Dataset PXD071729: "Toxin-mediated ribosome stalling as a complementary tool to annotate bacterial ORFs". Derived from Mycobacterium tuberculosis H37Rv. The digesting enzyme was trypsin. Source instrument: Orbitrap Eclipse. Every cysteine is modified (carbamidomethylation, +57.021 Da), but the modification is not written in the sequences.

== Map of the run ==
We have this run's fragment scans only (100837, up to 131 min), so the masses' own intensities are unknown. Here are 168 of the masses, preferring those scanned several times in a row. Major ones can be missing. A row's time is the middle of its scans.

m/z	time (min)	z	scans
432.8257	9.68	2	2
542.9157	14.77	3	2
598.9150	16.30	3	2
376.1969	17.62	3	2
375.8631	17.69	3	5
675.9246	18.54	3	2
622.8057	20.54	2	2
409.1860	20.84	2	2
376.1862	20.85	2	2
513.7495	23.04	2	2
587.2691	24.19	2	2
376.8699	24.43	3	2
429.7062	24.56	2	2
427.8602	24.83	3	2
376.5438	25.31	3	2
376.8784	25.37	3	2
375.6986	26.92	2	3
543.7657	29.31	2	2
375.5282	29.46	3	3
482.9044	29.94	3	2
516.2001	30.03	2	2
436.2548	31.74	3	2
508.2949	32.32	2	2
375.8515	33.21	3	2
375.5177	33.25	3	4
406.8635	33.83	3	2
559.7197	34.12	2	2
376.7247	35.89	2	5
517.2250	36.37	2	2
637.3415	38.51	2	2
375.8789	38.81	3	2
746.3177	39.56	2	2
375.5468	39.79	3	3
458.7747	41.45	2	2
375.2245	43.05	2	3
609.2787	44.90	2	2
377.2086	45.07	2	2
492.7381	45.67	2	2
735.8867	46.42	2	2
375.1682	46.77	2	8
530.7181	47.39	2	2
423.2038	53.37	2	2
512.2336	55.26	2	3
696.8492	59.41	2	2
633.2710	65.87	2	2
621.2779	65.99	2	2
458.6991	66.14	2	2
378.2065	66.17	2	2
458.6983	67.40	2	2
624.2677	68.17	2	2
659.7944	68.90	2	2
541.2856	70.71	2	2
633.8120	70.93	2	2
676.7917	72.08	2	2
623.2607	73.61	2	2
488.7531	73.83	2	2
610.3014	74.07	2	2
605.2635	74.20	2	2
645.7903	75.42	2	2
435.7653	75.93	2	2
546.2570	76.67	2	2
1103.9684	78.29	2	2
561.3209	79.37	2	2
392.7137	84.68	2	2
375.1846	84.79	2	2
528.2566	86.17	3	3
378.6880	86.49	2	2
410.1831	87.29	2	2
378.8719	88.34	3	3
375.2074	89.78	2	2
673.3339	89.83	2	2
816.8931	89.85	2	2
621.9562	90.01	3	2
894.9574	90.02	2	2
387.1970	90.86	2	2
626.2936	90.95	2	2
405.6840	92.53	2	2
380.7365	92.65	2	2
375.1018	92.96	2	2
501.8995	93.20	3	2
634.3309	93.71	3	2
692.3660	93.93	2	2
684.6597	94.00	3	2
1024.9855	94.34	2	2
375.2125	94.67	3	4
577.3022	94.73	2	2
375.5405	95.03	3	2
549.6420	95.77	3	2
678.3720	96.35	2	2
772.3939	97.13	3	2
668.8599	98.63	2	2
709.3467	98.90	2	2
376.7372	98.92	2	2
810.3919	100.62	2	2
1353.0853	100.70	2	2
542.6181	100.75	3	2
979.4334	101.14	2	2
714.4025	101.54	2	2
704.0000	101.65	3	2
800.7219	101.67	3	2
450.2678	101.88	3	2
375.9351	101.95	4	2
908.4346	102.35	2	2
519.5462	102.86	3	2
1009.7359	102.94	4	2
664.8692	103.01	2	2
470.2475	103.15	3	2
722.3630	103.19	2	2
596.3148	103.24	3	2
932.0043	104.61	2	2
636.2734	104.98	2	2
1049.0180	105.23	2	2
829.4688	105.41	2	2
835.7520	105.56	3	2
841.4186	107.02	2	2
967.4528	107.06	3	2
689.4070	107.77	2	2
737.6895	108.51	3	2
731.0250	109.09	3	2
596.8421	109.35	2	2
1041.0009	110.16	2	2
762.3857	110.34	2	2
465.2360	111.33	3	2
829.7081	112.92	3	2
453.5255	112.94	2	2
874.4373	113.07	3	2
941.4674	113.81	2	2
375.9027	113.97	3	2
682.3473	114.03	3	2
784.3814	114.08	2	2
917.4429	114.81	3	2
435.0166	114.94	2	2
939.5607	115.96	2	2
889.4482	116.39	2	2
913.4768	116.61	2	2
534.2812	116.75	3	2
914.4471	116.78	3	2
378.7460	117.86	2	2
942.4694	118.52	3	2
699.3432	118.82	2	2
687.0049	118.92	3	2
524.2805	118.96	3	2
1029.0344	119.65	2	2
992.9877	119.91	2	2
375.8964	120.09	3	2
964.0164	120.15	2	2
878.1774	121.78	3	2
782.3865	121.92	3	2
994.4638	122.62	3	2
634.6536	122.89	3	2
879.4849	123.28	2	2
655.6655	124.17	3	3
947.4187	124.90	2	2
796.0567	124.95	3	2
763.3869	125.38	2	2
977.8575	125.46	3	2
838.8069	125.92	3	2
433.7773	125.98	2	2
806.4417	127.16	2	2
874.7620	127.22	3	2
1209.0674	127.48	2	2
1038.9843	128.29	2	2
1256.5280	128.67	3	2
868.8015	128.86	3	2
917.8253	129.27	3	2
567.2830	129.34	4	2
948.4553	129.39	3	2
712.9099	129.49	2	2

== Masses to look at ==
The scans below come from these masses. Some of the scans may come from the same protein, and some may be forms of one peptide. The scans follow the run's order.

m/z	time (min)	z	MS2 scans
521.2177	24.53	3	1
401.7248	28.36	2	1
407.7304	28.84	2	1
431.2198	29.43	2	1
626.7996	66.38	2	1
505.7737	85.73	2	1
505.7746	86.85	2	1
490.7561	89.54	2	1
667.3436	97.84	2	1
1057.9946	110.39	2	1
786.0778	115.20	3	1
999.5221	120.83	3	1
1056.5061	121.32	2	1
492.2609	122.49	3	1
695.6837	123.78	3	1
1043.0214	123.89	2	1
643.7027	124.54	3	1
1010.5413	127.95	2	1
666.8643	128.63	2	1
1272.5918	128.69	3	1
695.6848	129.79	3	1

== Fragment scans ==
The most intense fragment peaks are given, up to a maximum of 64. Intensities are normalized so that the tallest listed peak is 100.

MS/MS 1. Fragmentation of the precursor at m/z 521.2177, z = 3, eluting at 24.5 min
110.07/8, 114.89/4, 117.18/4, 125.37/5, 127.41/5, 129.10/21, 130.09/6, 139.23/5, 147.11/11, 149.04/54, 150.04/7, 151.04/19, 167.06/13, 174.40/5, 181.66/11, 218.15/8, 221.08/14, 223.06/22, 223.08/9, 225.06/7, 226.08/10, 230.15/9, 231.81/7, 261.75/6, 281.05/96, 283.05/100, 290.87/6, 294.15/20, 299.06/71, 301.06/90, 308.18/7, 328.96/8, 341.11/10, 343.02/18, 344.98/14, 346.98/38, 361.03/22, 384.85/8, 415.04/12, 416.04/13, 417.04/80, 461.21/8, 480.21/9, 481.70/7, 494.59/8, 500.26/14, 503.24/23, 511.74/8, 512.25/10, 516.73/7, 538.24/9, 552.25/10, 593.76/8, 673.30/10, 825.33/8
Peptide call: ENDQLHGCGAADM(ox)K
Chance of being right: 90%
Peak identities:
| m/z | ion |
|---|---|
| 110.07 | immonium H |
| 129.10 | y1-H2O |
| 130.09 | y1-NH3 |
| 147.11 | y1 |
| 226.08 | b2-H2O |
| 230.15 | y2-CH4SO |
| 294.15 | y2 |
| 341.11 | b3-H2O |
| 480.21 | y4 |
| 481.70 | y9++ |
| 538.24 | y10++ |
| 593.76 | y11-NH3++ |
| 825.33 | y8 |

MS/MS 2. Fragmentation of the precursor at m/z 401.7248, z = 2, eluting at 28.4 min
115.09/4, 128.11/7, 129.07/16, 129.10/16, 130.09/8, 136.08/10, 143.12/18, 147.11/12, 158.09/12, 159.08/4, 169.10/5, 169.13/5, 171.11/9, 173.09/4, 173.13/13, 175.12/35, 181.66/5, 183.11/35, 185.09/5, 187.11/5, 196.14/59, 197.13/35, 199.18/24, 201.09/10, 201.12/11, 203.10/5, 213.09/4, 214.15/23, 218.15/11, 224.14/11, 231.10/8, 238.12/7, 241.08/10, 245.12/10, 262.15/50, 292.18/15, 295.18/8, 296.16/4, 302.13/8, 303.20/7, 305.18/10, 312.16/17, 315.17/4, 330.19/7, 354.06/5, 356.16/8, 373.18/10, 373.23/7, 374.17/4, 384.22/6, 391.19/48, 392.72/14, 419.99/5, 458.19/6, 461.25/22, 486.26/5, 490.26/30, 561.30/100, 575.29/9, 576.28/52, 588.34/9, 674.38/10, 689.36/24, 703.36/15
Peptide call: QIAVESR
Chance of being right: 99%
Peak identities:
| m/z | ion |
|---|---|
| 158.09 | y1-NH3 |
| 175.12 | y1 |
| 214.15 | a2 |
| 224.14 | b2-H2O |
| 245.12 | y2-NH3 |
| 262.15 | y2 |
| 295.18 | b3-H2O |
| 296.16 | b3-NH3 |
| 373.18 | y3-H2O |
| 374.17 | y3-NH3 |
| 391.19 | y3 |
| 392.72 | precursor-H2O++ |
| 490.26 | y4 |
| 561.30 | y5 |
| 674.38 | y6 |

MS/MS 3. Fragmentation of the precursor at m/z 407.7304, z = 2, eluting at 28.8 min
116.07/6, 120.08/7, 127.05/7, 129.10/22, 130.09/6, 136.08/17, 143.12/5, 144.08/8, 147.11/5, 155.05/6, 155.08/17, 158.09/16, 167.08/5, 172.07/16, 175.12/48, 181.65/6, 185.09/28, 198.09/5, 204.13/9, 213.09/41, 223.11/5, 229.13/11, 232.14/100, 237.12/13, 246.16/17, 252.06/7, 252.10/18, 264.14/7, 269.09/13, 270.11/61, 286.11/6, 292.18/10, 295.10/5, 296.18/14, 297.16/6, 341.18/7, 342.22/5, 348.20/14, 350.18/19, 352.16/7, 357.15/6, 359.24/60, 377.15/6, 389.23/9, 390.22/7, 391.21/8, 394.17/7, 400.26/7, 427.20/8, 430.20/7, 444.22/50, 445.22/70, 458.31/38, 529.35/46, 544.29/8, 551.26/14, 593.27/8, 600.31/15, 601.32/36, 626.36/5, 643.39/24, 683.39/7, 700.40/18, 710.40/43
Peptide call: NGNAVLAR
Chance of being right: 99%
Peak identities:
| m/z | ion |
|---|---|
| 144.08 | a2 |
| 155.05 | b2-NH3 |
| 158.09 | y1-NH3 |
| 172.07 | b2 |
| 175.12 | y1 |
| 229.13 | y2-NH3 |
| 246.16 | y2 |
| 269.09 | b3-NH3 |
| 286.11 | b3 |
| 357.15 | b4 |
| 359.24 | y3 |
| 458.31 | y4 |
| 529.35 | y5 |
| 626.36 | y6-NH3 |
| 643.39 | y6 |
| 683.39 | y7-NH3 |
| 700.40 | y7 |

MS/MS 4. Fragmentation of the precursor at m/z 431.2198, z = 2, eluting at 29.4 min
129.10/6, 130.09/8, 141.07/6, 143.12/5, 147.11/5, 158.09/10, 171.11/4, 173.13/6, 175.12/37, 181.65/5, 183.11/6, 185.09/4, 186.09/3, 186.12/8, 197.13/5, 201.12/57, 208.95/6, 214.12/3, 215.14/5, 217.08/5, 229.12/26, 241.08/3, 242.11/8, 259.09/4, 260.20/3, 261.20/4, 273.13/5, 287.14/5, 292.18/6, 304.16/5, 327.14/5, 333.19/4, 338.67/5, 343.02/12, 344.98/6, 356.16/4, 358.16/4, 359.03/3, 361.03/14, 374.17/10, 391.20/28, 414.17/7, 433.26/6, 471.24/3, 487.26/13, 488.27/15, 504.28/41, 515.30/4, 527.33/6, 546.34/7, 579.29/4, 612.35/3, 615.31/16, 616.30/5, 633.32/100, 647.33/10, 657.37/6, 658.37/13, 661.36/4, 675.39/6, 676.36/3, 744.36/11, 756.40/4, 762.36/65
Peptide call: VEELSER
Chance of being right: 99%
Peak identities:
| m/z | ion |
|---|---|
| 158.09 | y1-NH3 |
| 175.12 | y1 |
| 201.12 | a2 |
| 217.08 | internal SE |
| 229.12 | b2 |
| 241.08 | internal EE-H2O |
| 259.09 | internal EE |
| 287.14 | y2-NH3 |
| 304.16 | y2 |
| 358.16 | b3 |
| 374.17 | y3-NH3 |
| 391.20 | y3 |
| 471.24 | b4 |
| 504.28 | y4 |
| 615.31 | y5-H2O |
| 633.32 | y5 |
| 744.36 | y6-H2O |
| 762.36 | y6 |

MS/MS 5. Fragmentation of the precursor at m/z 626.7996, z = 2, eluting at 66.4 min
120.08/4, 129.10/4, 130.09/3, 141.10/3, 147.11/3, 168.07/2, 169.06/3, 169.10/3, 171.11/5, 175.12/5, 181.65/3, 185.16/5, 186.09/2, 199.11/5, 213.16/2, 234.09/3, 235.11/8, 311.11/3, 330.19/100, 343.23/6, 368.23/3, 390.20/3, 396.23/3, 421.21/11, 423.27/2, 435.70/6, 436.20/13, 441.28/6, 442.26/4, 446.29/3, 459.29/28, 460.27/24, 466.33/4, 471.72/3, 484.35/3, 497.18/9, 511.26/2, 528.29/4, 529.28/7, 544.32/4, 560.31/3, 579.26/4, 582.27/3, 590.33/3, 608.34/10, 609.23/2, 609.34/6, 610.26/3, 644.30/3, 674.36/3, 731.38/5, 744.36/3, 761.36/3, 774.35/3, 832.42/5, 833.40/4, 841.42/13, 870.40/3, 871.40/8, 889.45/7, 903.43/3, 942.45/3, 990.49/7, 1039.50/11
Peptide call: DFTGTGNSLNAR
Chance of being right: 90%
Peak identities:
| m/z | ion |
|---|---|
| 120.08 | immonium F |
| 175.12 | y1 |
| 235.11 | a2 |
| 560.31 | y5 |
| 674.36 | y6 |
| 731.38 | y7 |
| 832.42 | y8 |
| 889.45 | y9 |
| 990.49 | y10 |

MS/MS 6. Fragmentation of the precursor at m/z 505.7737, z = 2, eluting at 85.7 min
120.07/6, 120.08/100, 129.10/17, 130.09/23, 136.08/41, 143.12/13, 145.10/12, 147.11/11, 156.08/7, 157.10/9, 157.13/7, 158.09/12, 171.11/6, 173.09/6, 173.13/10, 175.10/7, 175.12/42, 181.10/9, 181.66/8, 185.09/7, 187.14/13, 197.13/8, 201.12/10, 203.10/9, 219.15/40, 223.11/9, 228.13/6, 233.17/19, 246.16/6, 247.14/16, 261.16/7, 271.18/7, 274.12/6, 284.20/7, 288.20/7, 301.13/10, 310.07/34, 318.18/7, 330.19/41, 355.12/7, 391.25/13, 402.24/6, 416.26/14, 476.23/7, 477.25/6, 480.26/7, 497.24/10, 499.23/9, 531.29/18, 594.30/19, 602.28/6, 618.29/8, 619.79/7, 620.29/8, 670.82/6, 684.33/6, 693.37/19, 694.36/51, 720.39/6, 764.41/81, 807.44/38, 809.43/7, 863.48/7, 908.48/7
Peptide call: FVAVNAAYR
Chance of being right: 99%
Peak identities:
| m/z | ion |
|---|---|
| 120.08 | immonium F |
| 136.08 | immonium Y |
| 143.12 | internal VA-CO |
| 158.09 | y1-NH3 |
| 171.11 | internal VA |
| 175.12 | y1 |
| 219.15 | a2 |
| 247.14 | b2 |
| 318.18 | b3 |
| 480.26 | y4 |
| 531.29 | b5 |
| 594.30 | y5 |
| 693.37 | y6 |
| 764.41 | y7 |
| 863.48 | y8 |
Likely also present: TTIYDQLR [z=2] - b2 203.10, y2 288.20, y3 416.26, y5 694.36, y6 807.44, y7 908.48

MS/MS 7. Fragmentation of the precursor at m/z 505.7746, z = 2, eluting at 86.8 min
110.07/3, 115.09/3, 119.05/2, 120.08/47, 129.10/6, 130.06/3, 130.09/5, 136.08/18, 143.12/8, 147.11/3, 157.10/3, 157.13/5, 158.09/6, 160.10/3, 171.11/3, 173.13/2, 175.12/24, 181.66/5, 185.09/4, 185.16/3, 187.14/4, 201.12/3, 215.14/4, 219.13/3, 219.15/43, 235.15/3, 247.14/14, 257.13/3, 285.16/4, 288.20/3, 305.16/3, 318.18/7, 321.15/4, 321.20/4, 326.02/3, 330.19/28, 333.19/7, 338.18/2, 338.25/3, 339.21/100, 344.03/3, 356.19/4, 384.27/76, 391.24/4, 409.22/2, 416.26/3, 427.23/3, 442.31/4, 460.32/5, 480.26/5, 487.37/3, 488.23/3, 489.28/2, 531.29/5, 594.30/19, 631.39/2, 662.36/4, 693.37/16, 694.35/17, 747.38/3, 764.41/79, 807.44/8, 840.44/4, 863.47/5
Same precursor as scan 6. Recurring here: that scan's b3, b5, y1, y4, y5, y6, y7 and y8.
Peptide call: FVAVNAAYR
Chance of being right: 99%
Peak identities:
| m/z | ion |
|---|---|
| 120.08 | immonium F |
| 136.08 | immonium Y |
| 143.12 | internal VA-CO |
| 158.09 | y1-NH3 |
| 171.11 | internal VA |
| 175.12 | y1 |
| 219.15 | a2 |
| 247.14 | b2 |
| 257.13 | internal NAA |
| 285.16 | internal AVN |
| 318.18 | b3 |
| 321.15 | y2-NH3 |
| 338.18 | y2 |
| 356.19 | internal AVNA |
| 409.22 | y3 |
| 480.26 | y4 |
| 531.29 | b5 |
| 594.30 | y5 |
| 693.37 | y6 |
| 747.38 | y7-NH3 |
| 764.41 | y7 |
| 863.47 | y8 |

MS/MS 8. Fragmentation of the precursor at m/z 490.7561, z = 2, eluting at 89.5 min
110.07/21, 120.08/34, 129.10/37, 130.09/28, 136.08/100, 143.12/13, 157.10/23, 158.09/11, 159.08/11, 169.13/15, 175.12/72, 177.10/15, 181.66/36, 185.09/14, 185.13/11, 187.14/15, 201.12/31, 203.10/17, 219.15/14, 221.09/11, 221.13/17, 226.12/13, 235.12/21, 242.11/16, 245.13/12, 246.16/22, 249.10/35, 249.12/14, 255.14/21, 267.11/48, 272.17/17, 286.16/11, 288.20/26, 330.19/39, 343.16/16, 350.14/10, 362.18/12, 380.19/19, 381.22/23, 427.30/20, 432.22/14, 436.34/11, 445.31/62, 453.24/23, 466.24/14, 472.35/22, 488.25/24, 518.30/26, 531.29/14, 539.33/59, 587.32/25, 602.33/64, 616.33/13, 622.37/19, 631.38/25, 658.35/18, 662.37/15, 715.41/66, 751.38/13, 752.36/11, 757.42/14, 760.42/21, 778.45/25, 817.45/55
Peptide call: YGELTELR
Chance of being right: 99%
Peak identities:
| m/z | ion |
|---|---|
| 136.08 | immonium Y |
| 158.09 | y1-NH3 |
| 175.12 | y1 |
| 221.09 | b2 |
| 288.20 | y2 |
| 350.14 | b3 |
| 518.30 | y4 |
| 631.38 | y5 |
| 760.42 | y6 |
| 817.45 | y7 |
Likely also present: EHIAVGEAR [z=2] - y2 246.16, b2 267.11, b3 380.19, y5 531.29, y6 602.33, y7 715.41

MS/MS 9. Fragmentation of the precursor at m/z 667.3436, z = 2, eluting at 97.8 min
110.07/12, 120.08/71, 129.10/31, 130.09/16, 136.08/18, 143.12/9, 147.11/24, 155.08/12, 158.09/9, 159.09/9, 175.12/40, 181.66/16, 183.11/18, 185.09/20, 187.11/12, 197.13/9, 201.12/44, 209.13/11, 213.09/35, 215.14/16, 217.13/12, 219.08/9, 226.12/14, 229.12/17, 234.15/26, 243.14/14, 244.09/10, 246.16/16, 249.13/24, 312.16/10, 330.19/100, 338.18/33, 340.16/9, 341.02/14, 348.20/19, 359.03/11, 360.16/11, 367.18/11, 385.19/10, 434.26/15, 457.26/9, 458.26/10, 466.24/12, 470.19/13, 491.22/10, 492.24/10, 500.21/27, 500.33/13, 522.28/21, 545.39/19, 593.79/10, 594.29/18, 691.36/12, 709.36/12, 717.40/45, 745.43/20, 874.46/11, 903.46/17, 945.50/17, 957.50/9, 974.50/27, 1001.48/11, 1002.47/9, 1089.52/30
Peptide call: GLAM(ox)AEALVSEAR
Chance of being right: 90%
Peak identities:
| m/z | ion |
|---|---|
| 143.12 | a2 |
| 158.09 | y1-NH3 |
| 175.12 | y1 |
| 246.16 | y2 |
| 745.43 | y7 |
| 874.46 | y8 |
| 945.50 | y9 |

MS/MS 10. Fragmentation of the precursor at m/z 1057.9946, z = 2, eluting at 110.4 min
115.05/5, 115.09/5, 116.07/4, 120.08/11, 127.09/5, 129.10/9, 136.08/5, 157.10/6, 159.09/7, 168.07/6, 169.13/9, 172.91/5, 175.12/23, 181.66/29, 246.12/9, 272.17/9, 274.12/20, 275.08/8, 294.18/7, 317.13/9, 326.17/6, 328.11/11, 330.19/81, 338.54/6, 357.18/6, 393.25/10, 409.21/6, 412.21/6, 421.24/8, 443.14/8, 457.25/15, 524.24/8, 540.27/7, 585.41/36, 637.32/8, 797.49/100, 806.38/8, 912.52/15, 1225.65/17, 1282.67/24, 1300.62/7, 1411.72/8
Peptide call: SWNCGVEGPTDDPDILALR
Chance of being right: 90%
Peak identities:
| m/z | ion |
|---|---|
| 129.10 | internal GV-CO |
| 157.10 | internal GV |
| 159.09 | immonium W |
| 175.12 | y1 |
| 246.12 | a2 |
| 274.12 | b2 |
| 275.08 | internal NC |
| 317.13 | internal CGV |
| 326.17 | internal PDI |
| 328.11 | internal DDP |
| 585.41 | y5 |
| 797.49 | y7 |
| 912.52 | y8 |
| 1225.65 | y11 |
| 1282.67 | y12 |
| 1411.72 | y13 |

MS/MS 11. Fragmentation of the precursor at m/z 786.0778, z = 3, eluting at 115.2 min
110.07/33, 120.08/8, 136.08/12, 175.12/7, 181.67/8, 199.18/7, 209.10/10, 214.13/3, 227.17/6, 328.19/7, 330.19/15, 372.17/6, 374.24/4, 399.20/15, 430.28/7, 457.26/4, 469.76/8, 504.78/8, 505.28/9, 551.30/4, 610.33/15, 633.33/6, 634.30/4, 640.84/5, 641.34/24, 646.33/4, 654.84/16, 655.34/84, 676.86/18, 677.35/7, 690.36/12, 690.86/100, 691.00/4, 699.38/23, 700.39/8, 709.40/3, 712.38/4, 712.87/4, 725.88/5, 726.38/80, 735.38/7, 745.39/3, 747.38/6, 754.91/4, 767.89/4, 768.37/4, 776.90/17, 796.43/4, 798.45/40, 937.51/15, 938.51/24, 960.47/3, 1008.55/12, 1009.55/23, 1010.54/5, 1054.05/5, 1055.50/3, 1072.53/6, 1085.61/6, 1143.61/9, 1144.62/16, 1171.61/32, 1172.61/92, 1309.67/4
Peptide call: LIFVCNPNNPTSTVVGPDALAR with an M+1 precursor
Chance of being right: 90%
Peak identities:
| m/z | ion |
|---|---|
| 120.08 | immonium F |
| 175.12 | y1 |
| 199.18 | a2 |
| 227.17 | b2 |
| 374.24 | b3 |
| 430.28 | y4 |
| 633.33 | b5 |
| 690.36 | y14-H2O++ |
| 690.86 | y14-NH3++ |
| 699.38 | y7 |
| 747.38 | b6 |
| 798.45 | y8 |
| 1055.50 | b9-NH3 |
| 1072.53 | b9 |
| 1085.61 | y11 |

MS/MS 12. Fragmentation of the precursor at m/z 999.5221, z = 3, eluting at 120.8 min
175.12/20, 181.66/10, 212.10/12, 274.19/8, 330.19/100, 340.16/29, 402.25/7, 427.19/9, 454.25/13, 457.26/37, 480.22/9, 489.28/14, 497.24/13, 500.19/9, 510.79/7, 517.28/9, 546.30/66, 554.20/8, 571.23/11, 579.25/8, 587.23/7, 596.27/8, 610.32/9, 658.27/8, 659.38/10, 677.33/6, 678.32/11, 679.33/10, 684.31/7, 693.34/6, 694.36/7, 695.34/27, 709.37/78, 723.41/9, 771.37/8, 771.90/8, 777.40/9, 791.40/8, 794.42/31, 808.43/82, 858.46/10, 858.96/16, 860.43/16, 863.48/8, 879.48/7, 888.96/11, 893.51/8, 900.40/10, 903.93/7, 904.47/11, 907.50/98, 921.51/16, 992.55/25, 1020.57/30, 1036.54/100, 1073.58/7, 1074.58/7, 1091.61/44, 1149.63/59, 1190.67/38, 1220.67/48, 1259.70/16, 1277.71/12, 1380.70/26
Peptide call: VPTPDNAVLLAVSPNQCAIEVVYGSQVR
Chance of being right: 99%
Peak identities:
| m/z | ion |
|---|---|
| 175.12 | y1 |
| 212.10 | internal PN |
| 274.19 | y2 |
| 340.16 | internal PNQ |
| 402.25 | y3 |
| 427.19 | internal SPNQ |
| 454.25 | y8++ |
| 489.28 | y4 |
| 497.24 | internal PDNAV |
| 500.19 | internal PNQC |
| 546.30 | y5 |
| 571.23 | internal PNQCA |
| 596.27 | internal PTPDNA |
| 610.32 | internal PDNAVL |
| 677.33 | b7-H2O |
| 678.32 | b7-NH3 |
| 684.31 | internal PNQCAI |
| 695.34 | b7 |
| 709.37 | y6 |
| 791.40 | y7-NH3 |
| 794.42 | b8 |
| 808.43 | y7 |
| 860.43 | y15++ |
| 903.93 | y16++ |
| 907.50 | b9 |
| 1020.57 | b10 |
| 1036.54 | y9 |
| 1074.58 | b11-NH3 |
| 1091.61 | b11 |
| 1149.63 | y10 |
| 1190.67 | b12 |
| 1220.67 | y11 |
| 1259.70 | b13-H2O |
| 1277.71 | b13 |
| 1380.70 | y12 |

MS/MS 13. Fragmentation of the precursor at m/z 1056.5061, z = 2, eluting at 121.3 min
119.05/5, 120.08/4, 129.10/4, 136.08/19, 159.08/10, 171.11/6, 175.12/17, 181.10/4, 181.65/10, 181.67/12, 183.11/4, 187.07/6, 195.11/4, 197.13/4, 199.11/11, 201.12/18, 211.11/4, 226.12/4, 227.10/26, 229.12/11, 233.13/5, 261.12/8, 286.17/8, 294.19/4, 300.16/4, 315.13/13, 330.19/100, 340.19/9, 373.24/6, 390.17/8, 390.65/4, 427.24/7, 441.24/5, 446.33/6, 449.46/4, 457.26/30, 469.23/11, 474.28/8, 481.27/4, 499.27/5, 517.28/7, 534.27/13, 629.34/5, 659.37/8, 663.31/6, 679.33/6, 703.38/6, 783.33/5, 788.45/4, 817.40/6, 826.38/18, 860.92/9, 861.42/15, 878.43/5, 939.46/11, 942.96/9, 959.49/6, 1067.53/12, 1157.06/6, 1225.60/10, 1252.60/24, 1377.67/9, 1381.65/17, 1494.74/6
Peptide call: EVYPELEGQQIYEMLDR
Chance of being right: 99%
Peak identities:
| m/z | ion |
|---|---|
| 136.08 | immonium Y |
| 175.12 | y1 |
| 201.12 | a2 |
| 211.11 | b2-H2O |
| 229.12 | b2 |
| 315.13 | internal EGQ |
| 340.19 | internal PEL |
| 390.17 | internal YPE |
| 469.23 | internal PELE |
| 534.27 | y4 |
| 663.31 | y5 |
| 826.38 | y6 |
| 860.92 | y14++ |
| 861.42 | y14++ iso1 |
| 939.46 | y7 |
| 1067.53 | y8 |
| 1252.60 | y10 |
| 1381.65 | y11 |
| 1494.74 | y12 |

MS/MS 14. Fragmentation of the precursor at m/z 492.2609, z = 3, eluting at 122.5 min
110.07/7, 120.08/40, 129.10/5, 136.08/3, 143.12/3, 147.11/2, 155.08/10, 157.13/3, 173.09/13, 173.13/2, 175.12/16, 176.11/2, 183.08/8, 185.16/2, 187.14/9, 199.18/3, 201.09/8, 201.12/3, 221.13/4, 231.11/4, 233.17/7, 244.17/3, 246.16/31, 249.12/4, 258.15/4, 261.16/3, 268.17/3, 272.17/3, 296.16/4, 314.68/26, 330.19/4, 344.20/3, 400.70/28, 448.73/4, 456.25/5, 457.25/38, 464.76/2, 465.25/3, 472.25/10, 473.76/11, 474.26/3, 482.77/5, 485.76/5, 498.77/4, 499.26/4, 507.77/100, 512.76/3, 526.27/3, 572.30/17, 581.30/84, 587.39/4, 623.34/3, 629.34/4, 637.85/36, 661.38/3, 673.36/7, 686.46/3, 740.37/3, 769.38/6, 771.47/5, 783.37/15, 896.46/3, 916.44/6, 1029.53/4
Peptide call: EALFTLGDRPEAR
Chance of being right: 99%
Peak identities:
| m/z | ion |
|---|---|
| 120.08 | immonium F |
| 173.09 | a2 |
| 175.12 | y1 |
| 183.08 | b2-H2O |
| 201.09 | b2 |
| 221.13 | internal FT-CO |
| 231.11 | internal FT-H2O |
| 233.17 | internal LF-CO |
| 246.16 | y2 |
| 249.12 | internal FT |
| 261.16 | internal LF |
| 296.16 | b3-H2O |
| 314.68 | y5++ |
| 400.70 | y7++ |
| 448.73 | y8-NH3++ |
| 457.25 | y8++ |
| 472.25 | y4 |
| 498.77 | y9-H2O++ |
| 499.26 | y9-NH3++ |
| 507.77 | y9++ |
| 572.30 | y10-H2O++ |
| 581.30 | y10++ |
| 637.85 | y11++ |
| 673.36 | y12++ |
| 783.37 | y7-NH3 |
| 896.46 | y8-NH3 |

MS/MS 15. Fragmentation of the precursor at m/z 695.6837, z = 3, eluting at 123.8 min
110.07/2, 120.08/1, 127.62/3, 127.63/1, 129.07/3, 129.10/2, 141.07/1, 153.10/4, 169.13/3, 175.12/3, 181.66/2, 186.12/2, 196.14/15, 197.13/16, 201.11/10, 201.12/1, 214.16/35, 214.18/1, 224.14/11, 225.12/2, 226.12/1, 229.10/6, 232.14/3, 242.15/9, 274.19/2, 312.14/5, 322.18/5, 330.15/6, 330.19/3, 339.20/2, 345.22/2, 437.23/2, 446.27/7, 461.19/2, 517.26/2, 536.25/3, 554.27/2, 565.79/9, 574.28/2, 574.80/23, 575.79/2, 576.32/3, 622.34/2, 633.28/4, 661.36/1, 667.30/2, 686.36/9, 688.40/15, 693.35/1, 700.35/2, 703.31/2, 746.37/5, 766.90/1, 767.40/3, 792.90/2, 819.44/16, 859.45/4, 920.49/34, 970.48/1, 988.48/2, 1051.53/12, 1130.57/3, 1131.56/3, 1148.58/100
Peptide call: EAGLDTIPGTAAEILDDEVR
Chance of being right: 90%
Peak identities:
| m/z | ion |
|---|---|
| 175.12 | y1 |
| 274.19 | y2 |
| 565.79 | y10++ |
| 633.28 | y5 |
| 693.35 | y13++ |
| 700.35 | b7 |
| 746.37 | y6 |
| 859.45 | y7 |
| 970.48 | y8-H2O |
| 988.48 | y8 |
| 1130.57 | y10 |
Likely also present: QLPMTMLETIGR [z=2] - y2 232.14, b2 242.15, b3 339.20, y3 345.22, y4 446.27, y6 688.40, y7 819.44, y8 920.49, y9 1051.53, y10 1148.58

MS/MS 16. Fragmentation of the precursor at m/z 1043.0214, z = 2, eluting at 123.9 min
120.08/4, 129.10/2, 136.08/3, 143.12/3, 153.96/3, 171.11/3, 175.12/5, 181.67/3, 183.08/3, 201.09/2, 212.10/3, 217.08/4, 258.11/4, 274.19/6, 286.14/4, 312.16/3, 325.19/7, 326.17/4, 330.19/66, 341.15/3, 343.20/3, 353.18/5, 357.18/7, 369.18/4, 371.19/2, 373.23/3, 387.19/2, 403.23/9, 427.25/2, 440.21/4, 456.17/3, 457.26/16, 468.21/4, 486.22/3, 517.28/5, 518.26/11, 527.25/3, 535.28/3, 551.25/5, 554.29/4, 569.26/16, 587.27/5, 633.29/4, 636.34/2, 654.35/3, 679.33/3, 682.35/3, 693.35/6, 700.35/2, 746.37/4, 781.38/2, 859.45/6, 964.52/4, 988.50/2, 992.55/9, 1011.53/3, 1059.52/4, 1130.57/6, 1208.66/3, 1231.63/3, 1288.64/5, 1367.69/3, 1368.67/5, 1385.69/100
The same neutral mass as scan 15, at another charge and at about the same time. The peaks in common include scan 15's y1, y2, y5, y6, y7, y8, y10 and y13++.
Peptide call: EAGLDTIPGTAAEILDDEVR
Chance of being right: 99%
Peak identities:
| m/z | ion |
|---|---|
| 143.12 | internal GL-CO |
| 171.11 | internal GL |
| 175.12 | y1 |
| 183.08 | b2-H2O |
| 201.09 | b2 |
| 217.08 | internal DT |
| 258.11 | b3 |
| 274.19 | y2 |
| 286.14 | internal GLD |
| 343.20 | a4 |
| 353.18 | b4-H2O |
| 357.18 | internal AGLD |
| 371.19 | b4 |
| 387.19 | internal GLDT |
| 403.23 | y3 |
| 468.21 | b5-H2O |
| 486.22 | b5 |
| 518.26 | y4 |
| 527.25 | internal PGTAAE |
| 569.26 | b6-H2O |
| 587.27 | b6 |
| 633.29 | y5 |
| 682.35 | b7-H2O |
| 693.35 | y13++ |
| 700.35 | b7 |
| 746.37 | y6 |
| 859.45 | y7 |
| 988.50 | y8 |
| 1059.52 | y9 |
| 1130.57 | y10 |
| 1231.63 | y11 |
| 1288.64 | y12 |
| 1367.69 | y13-H2O |
| 1368.67 | y13-NH3 |
| 1385.69 | y13 |

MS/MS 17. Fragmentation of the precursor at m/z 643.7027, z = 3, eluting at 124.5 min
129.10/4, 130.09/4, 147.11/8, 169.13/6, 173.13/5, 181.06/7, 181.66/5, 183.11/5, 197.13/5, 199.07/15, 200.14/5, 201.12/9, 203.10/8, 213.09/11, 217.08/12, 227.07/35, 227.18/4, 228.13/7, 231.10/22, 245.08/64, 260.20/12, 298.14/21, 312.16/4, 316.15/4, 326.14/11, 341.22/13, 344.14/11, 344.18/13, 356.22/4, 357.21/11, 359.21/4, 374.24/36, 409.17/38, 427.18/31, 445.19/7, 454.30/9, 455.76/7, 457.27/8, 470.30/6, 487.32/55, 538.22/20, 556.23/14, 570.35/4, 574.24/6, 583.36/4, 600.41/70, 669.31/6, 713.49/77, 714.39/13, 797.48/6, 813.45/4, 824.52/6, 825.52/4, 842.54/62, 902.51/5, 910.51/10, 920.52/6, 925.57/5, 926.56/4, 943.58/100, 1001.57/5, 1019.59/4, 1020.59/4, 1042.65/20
Peptide call: VLLAGHLDTVPVAGNLPSR
Chance of being right: 90%
Peak identities:
| m/z | ion |
|---|---|
| 228.13 | y4-NH3++ |
| 359.21 | y3 |
| 454.30 | b5 |
| 455.76 | y9++ |
| 714.39 | y7 |
| 813.45 | y8 |
| 902.51 | b9-H2O |
| 910.51 | y9 |
| 920.52 | b9 |
| 1001.57 | b10-H2O |
| 1019.59 | b10 |
| 1020.59 | b10 iso1 |
Likely also present: EDVTEIILNLK [z=2] - y1 147.11, b2 245.08, y2 260.20, b3 344.14, y3 374.24, b4 445.19, y4 487.32, b5 574.24, y5 600.41, y6 713.49, y7 842.54, y8 943.58, y9 1042.65

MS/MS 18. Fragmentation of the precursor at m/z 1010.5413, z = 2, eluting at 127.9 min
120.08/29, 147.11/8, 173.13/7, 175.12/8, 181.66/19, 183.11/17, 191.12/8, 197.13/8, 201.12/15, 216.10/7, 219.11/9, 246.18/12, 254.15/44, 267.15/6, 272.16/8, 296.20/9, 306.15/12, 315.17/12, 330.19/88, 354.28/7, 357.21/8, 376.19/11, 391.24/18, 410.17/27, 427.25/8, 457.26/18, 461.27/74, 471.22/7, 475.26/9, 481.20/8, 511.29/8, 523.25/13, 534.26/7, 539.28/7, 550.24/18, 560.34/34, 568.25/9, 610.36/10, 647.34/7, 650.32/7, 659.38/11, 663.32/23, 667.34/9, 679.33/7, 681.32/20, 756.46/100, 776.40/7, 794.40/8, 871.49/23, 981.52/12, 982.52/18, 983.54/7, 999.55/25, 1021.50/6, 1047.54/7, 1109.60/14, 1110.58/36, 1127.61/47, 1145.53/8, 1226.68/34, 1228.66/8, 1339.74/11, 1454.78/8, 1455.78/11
Peptide call: LSAFFDLVQQDPVVSQVK
Chance of being right: 99%
Peak identities:
| m/z | ion |
|---|---|
| 120.08 | immonium F |
| 147.11 | y1 |
| 173.13 | a2 |
| 183.11 | b2-H2O |
| 191.12 | internal AF-CO |
| 197.13 | internal PV |
| 201.12 | b2 |
| 216.10 | internal SQ |
| 219.11 | internal AF |
| 246.18 | y2 |
| 254.15 | b3-H2O |
| 272.16 | b3 |
| 296.20 | internal PVV |
| 306.15 | internal SAF |
| 315.17 | internal VSQ |
| 357.21 | y3-NH3 |
| 376.19 | internal FDL |
| 410.17 | internal FFD |
| 461.27 | y4 |
| 471.22 | internal VQQD |
| 475.26 | internal FDLV |
| 560.34 | y5 |
| 610.36 | internal PVVSQV |
| 663.32 | b6-H2O |
| 681.32 | b6 |
| 756.46 | y7 |
| 776.40 | b7-H2O |
| 794.40 | b7 |
| 871.49 | y8 |
| 982.52 | y9-NH3 |
| 999.55 | y9 |
| 1109.60 | y10-H2O |
| 1110.58 | y10-NH3 |
| 1127.61 | y10 |
| 1226.68 | y11 |
| 1454.78 | y13 |
| 1455.78 | y13 iso1 |

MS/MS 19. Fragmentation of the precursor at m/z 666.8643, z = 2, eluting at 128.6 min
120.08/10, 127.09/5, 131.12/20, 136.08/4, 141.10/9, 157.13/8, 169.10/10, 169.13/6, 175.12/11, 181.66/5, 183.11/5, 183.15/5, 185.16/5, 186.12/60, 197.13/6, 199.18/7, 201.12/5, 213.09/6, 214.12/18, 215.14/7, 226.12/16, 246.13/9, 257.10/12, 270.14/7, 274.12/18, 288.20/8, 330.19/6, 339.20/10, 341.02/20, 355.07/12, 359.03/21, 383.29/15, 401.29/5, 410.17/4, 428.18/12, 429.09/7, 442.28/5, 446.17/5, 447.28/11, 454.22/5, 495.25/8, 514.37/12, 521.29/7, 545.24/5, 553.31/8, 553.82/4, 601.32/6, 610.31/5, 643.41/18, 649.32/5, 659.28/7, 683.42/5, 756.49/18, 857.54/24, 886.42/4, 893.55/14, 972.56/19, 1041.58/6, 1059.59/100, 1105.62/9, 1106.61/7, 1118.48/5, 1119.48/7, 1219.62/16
Peptide call: LCSDTLELLLR
Chance of being right: 99%
Peak identities:
| m/z | ion |
|---|---|
| 175.12 | y1 |
| 246.13 | a2 |
| 274.12 | b2 |
| 288.20 | y2 |
| 401.29 | y3 |
| 514.37 | y4 |
| 521.29 | y9-H2O++ |
| 601.32 | y10-H2O++ |
| 610.31 | y10++ |
| 643.41 | y5 |
| 756.49 | y6 |
| 857.54 | y7 |
| 972.56 | y8 |
| 1041.58 | y9-H2O |
| 1059.59 | y9 |
| 1219.62 | y10 |

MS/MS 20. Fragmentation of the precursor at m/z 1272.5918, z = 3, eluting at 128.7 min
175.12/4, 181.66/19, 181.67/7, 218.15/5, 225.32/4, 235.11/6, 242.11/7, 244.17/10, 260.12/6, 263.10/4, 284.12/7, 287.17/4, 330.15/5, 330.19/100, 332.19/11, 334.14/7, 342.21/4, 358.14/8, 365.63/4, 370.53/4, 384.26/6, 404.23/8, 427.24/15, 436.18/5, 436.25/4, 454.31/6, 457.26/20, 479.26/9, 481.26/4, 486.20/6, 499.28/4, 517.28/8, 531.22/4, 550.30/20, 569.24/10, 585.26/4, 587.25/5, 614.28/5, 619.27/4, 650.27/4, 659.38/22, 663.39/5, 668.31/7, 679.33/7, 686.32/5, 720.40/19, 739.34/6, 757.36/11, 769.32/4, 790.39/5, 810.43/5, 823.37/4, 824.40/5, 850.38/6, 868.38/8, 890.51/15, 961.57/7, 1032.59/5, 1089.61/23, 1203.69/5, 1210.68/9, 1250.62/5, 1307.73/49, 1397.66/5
Peptide call: SATMCVGSLDFTSGEFQYCTAGHPPPLLVTADASAR with an M+1 precursor
Chance of being right: 60%
Other possibilities: another sequence or form (confidence 40%)
Peak identities:
| m/z | ion |
|---|---|
| 175.12 | y1 |
| 242.11 | b3-H2O |
| 260.12 | b3 |
| 404.23 | y4 |
| 650.27 | b6 |
| 1210.68 | y12 |
| 1307.73 | y13 |

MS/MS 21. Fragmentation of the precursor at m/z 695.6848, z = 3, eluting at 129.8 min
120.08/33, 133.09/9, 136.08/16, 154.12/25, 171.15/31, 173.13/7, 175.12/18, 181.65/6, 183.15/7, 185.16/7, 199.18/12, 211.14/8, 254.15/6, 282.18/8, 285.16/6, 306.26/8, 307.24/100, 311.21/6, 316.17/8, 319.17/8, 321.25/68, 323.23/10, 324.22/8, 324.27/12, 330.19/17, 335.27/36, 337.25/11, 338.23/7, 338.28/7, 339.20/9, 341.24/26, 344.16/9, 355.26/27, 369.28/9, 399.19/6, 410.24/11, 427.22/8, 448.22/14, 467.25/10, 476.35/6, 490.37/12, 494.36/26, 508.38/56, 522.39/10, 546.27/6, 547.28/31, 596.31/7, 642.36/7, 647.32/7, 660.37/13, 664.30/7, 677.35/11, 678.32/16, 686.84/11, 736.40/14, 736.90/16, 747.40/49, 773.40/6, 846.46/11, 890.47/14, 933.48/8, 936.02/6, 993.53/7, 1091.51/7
Peptide call: AAFQQTIDSEFVSLVESGR with an M+1 precursor
Chance of being right: 99%
Peak identities:
| m/z | ion |
|---|---|
| 120.08 | immonium F |
| 175.12 | y1 |
| 319.17 | y3 |
| 448.22 | y4 |
| 546.27 | b5 |
| 547.28 | y5 |
| 596.31 | y11-H2O++ |
| 642.36 | y6-H2O |
| 647.32 | b6 |
| 660.37 | y6 |
| 747.40 | y7 |
| 846.46 | y8 |
| 993.53 | y9 |
| 1091.51 | b10 |

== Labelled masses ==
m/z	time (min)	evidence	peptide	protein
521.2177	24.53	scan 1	ENDQLHGCGAADM(ox)K	dapE
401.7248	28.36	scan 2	QIAVESR	Rv1364c (or a close relative)
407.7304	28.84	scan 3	NGNAVLAR	dapE
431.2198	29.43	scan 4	VEELSER	Rv1364c (or a close relative)
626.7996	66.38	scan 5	DFTGTGNSLNAR	glgX
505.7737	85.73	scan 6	FVAVNAAYR	Rv1364c (or a close relative)
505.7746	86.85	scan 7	FVAVNAAYR	Rv1364c (or a close relative)
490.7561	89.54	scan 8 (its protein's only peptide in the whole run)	YGELTELR	Rv2659c (rests on one peptide)
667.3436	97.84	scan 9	GLAM(ox)AEALVSEAR	Rv1364c (or a close relative)
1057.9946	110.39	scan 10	SWNCGVEGPTDDPDILALR	glgX
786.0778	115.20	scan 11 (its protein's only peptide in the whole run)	LIFVCNPNNPTSTVVGPDALAR with an M+1 precursor	pat (rests on one peptide)
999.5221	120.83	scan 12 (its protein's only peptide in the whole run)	VPTPDNAVLLAVSPNQCAIEVVYGSQVR	Rv2468c (rests on one peptide)
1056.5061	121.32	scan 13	EVYPELEGQQIYEMLDR	Rv1364c (or a close relative)
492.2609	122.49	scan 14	EALFTLGDRPEAR	fbiC
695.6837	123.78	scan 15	EAGLDTIPGTAAEILDDEVR	fbiC
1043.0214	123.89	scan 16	EAGLDTIPGTAAEILDDEVR	fbiC
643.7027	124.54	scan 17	VLLAGHLDTVPVAGNLPSR	dapE
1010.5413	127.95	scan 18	LSAFFDLVQQDPVVSQVK	glgX
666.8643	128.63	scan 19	LCSDTLELLLR	Rv1364c (or a close relative)
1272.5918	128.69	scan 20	SATMCVGSLDFTSGEFQYCTAGHPPPLLVTADASAR with an M+1 precursor (uncertain)	Rv1364c (or a close relative), if the peptide is right
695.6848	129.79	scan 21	AAFQQTIDSEFVSLVESGR with an M+1 precursor	Rv1364c (or a close relative)

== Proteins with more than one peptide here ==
- Scans 1, 3 and 17: 3 peptides of Putative succinyl-diaminopimelate desuccinylase DapE (dapE, P9WHS9). These scans cover residues 48-55, 64-82 and 84-97 of its 354 residues.
- Scans 2, 4, 6, 7, 9, 13, 19 and 21: 7 peptides of Multidomain regulatory protein Rv1364c (Rv1364c, P9WLZ7). These scans cover residues 38-46, 61-77, 144-150, 371-381, 497-509, 540-558 and 576-582 of its 653 residues. Each could also come from a close relative. Scan 20 may belong here too.
- Scans 5, 10 and 18: 3 peptides of Glycogen operon protein GlgX homolog (glgX, P9WQ25). These scans cover residues 324-335, 377-394 and 501-519 of its 721 residues.
- Scans 14, 15 and 16: 2 peptides of FO synthase (fbiC, P9WP77). These scans cover residues 142-154 and 658-677 of its 856 residues.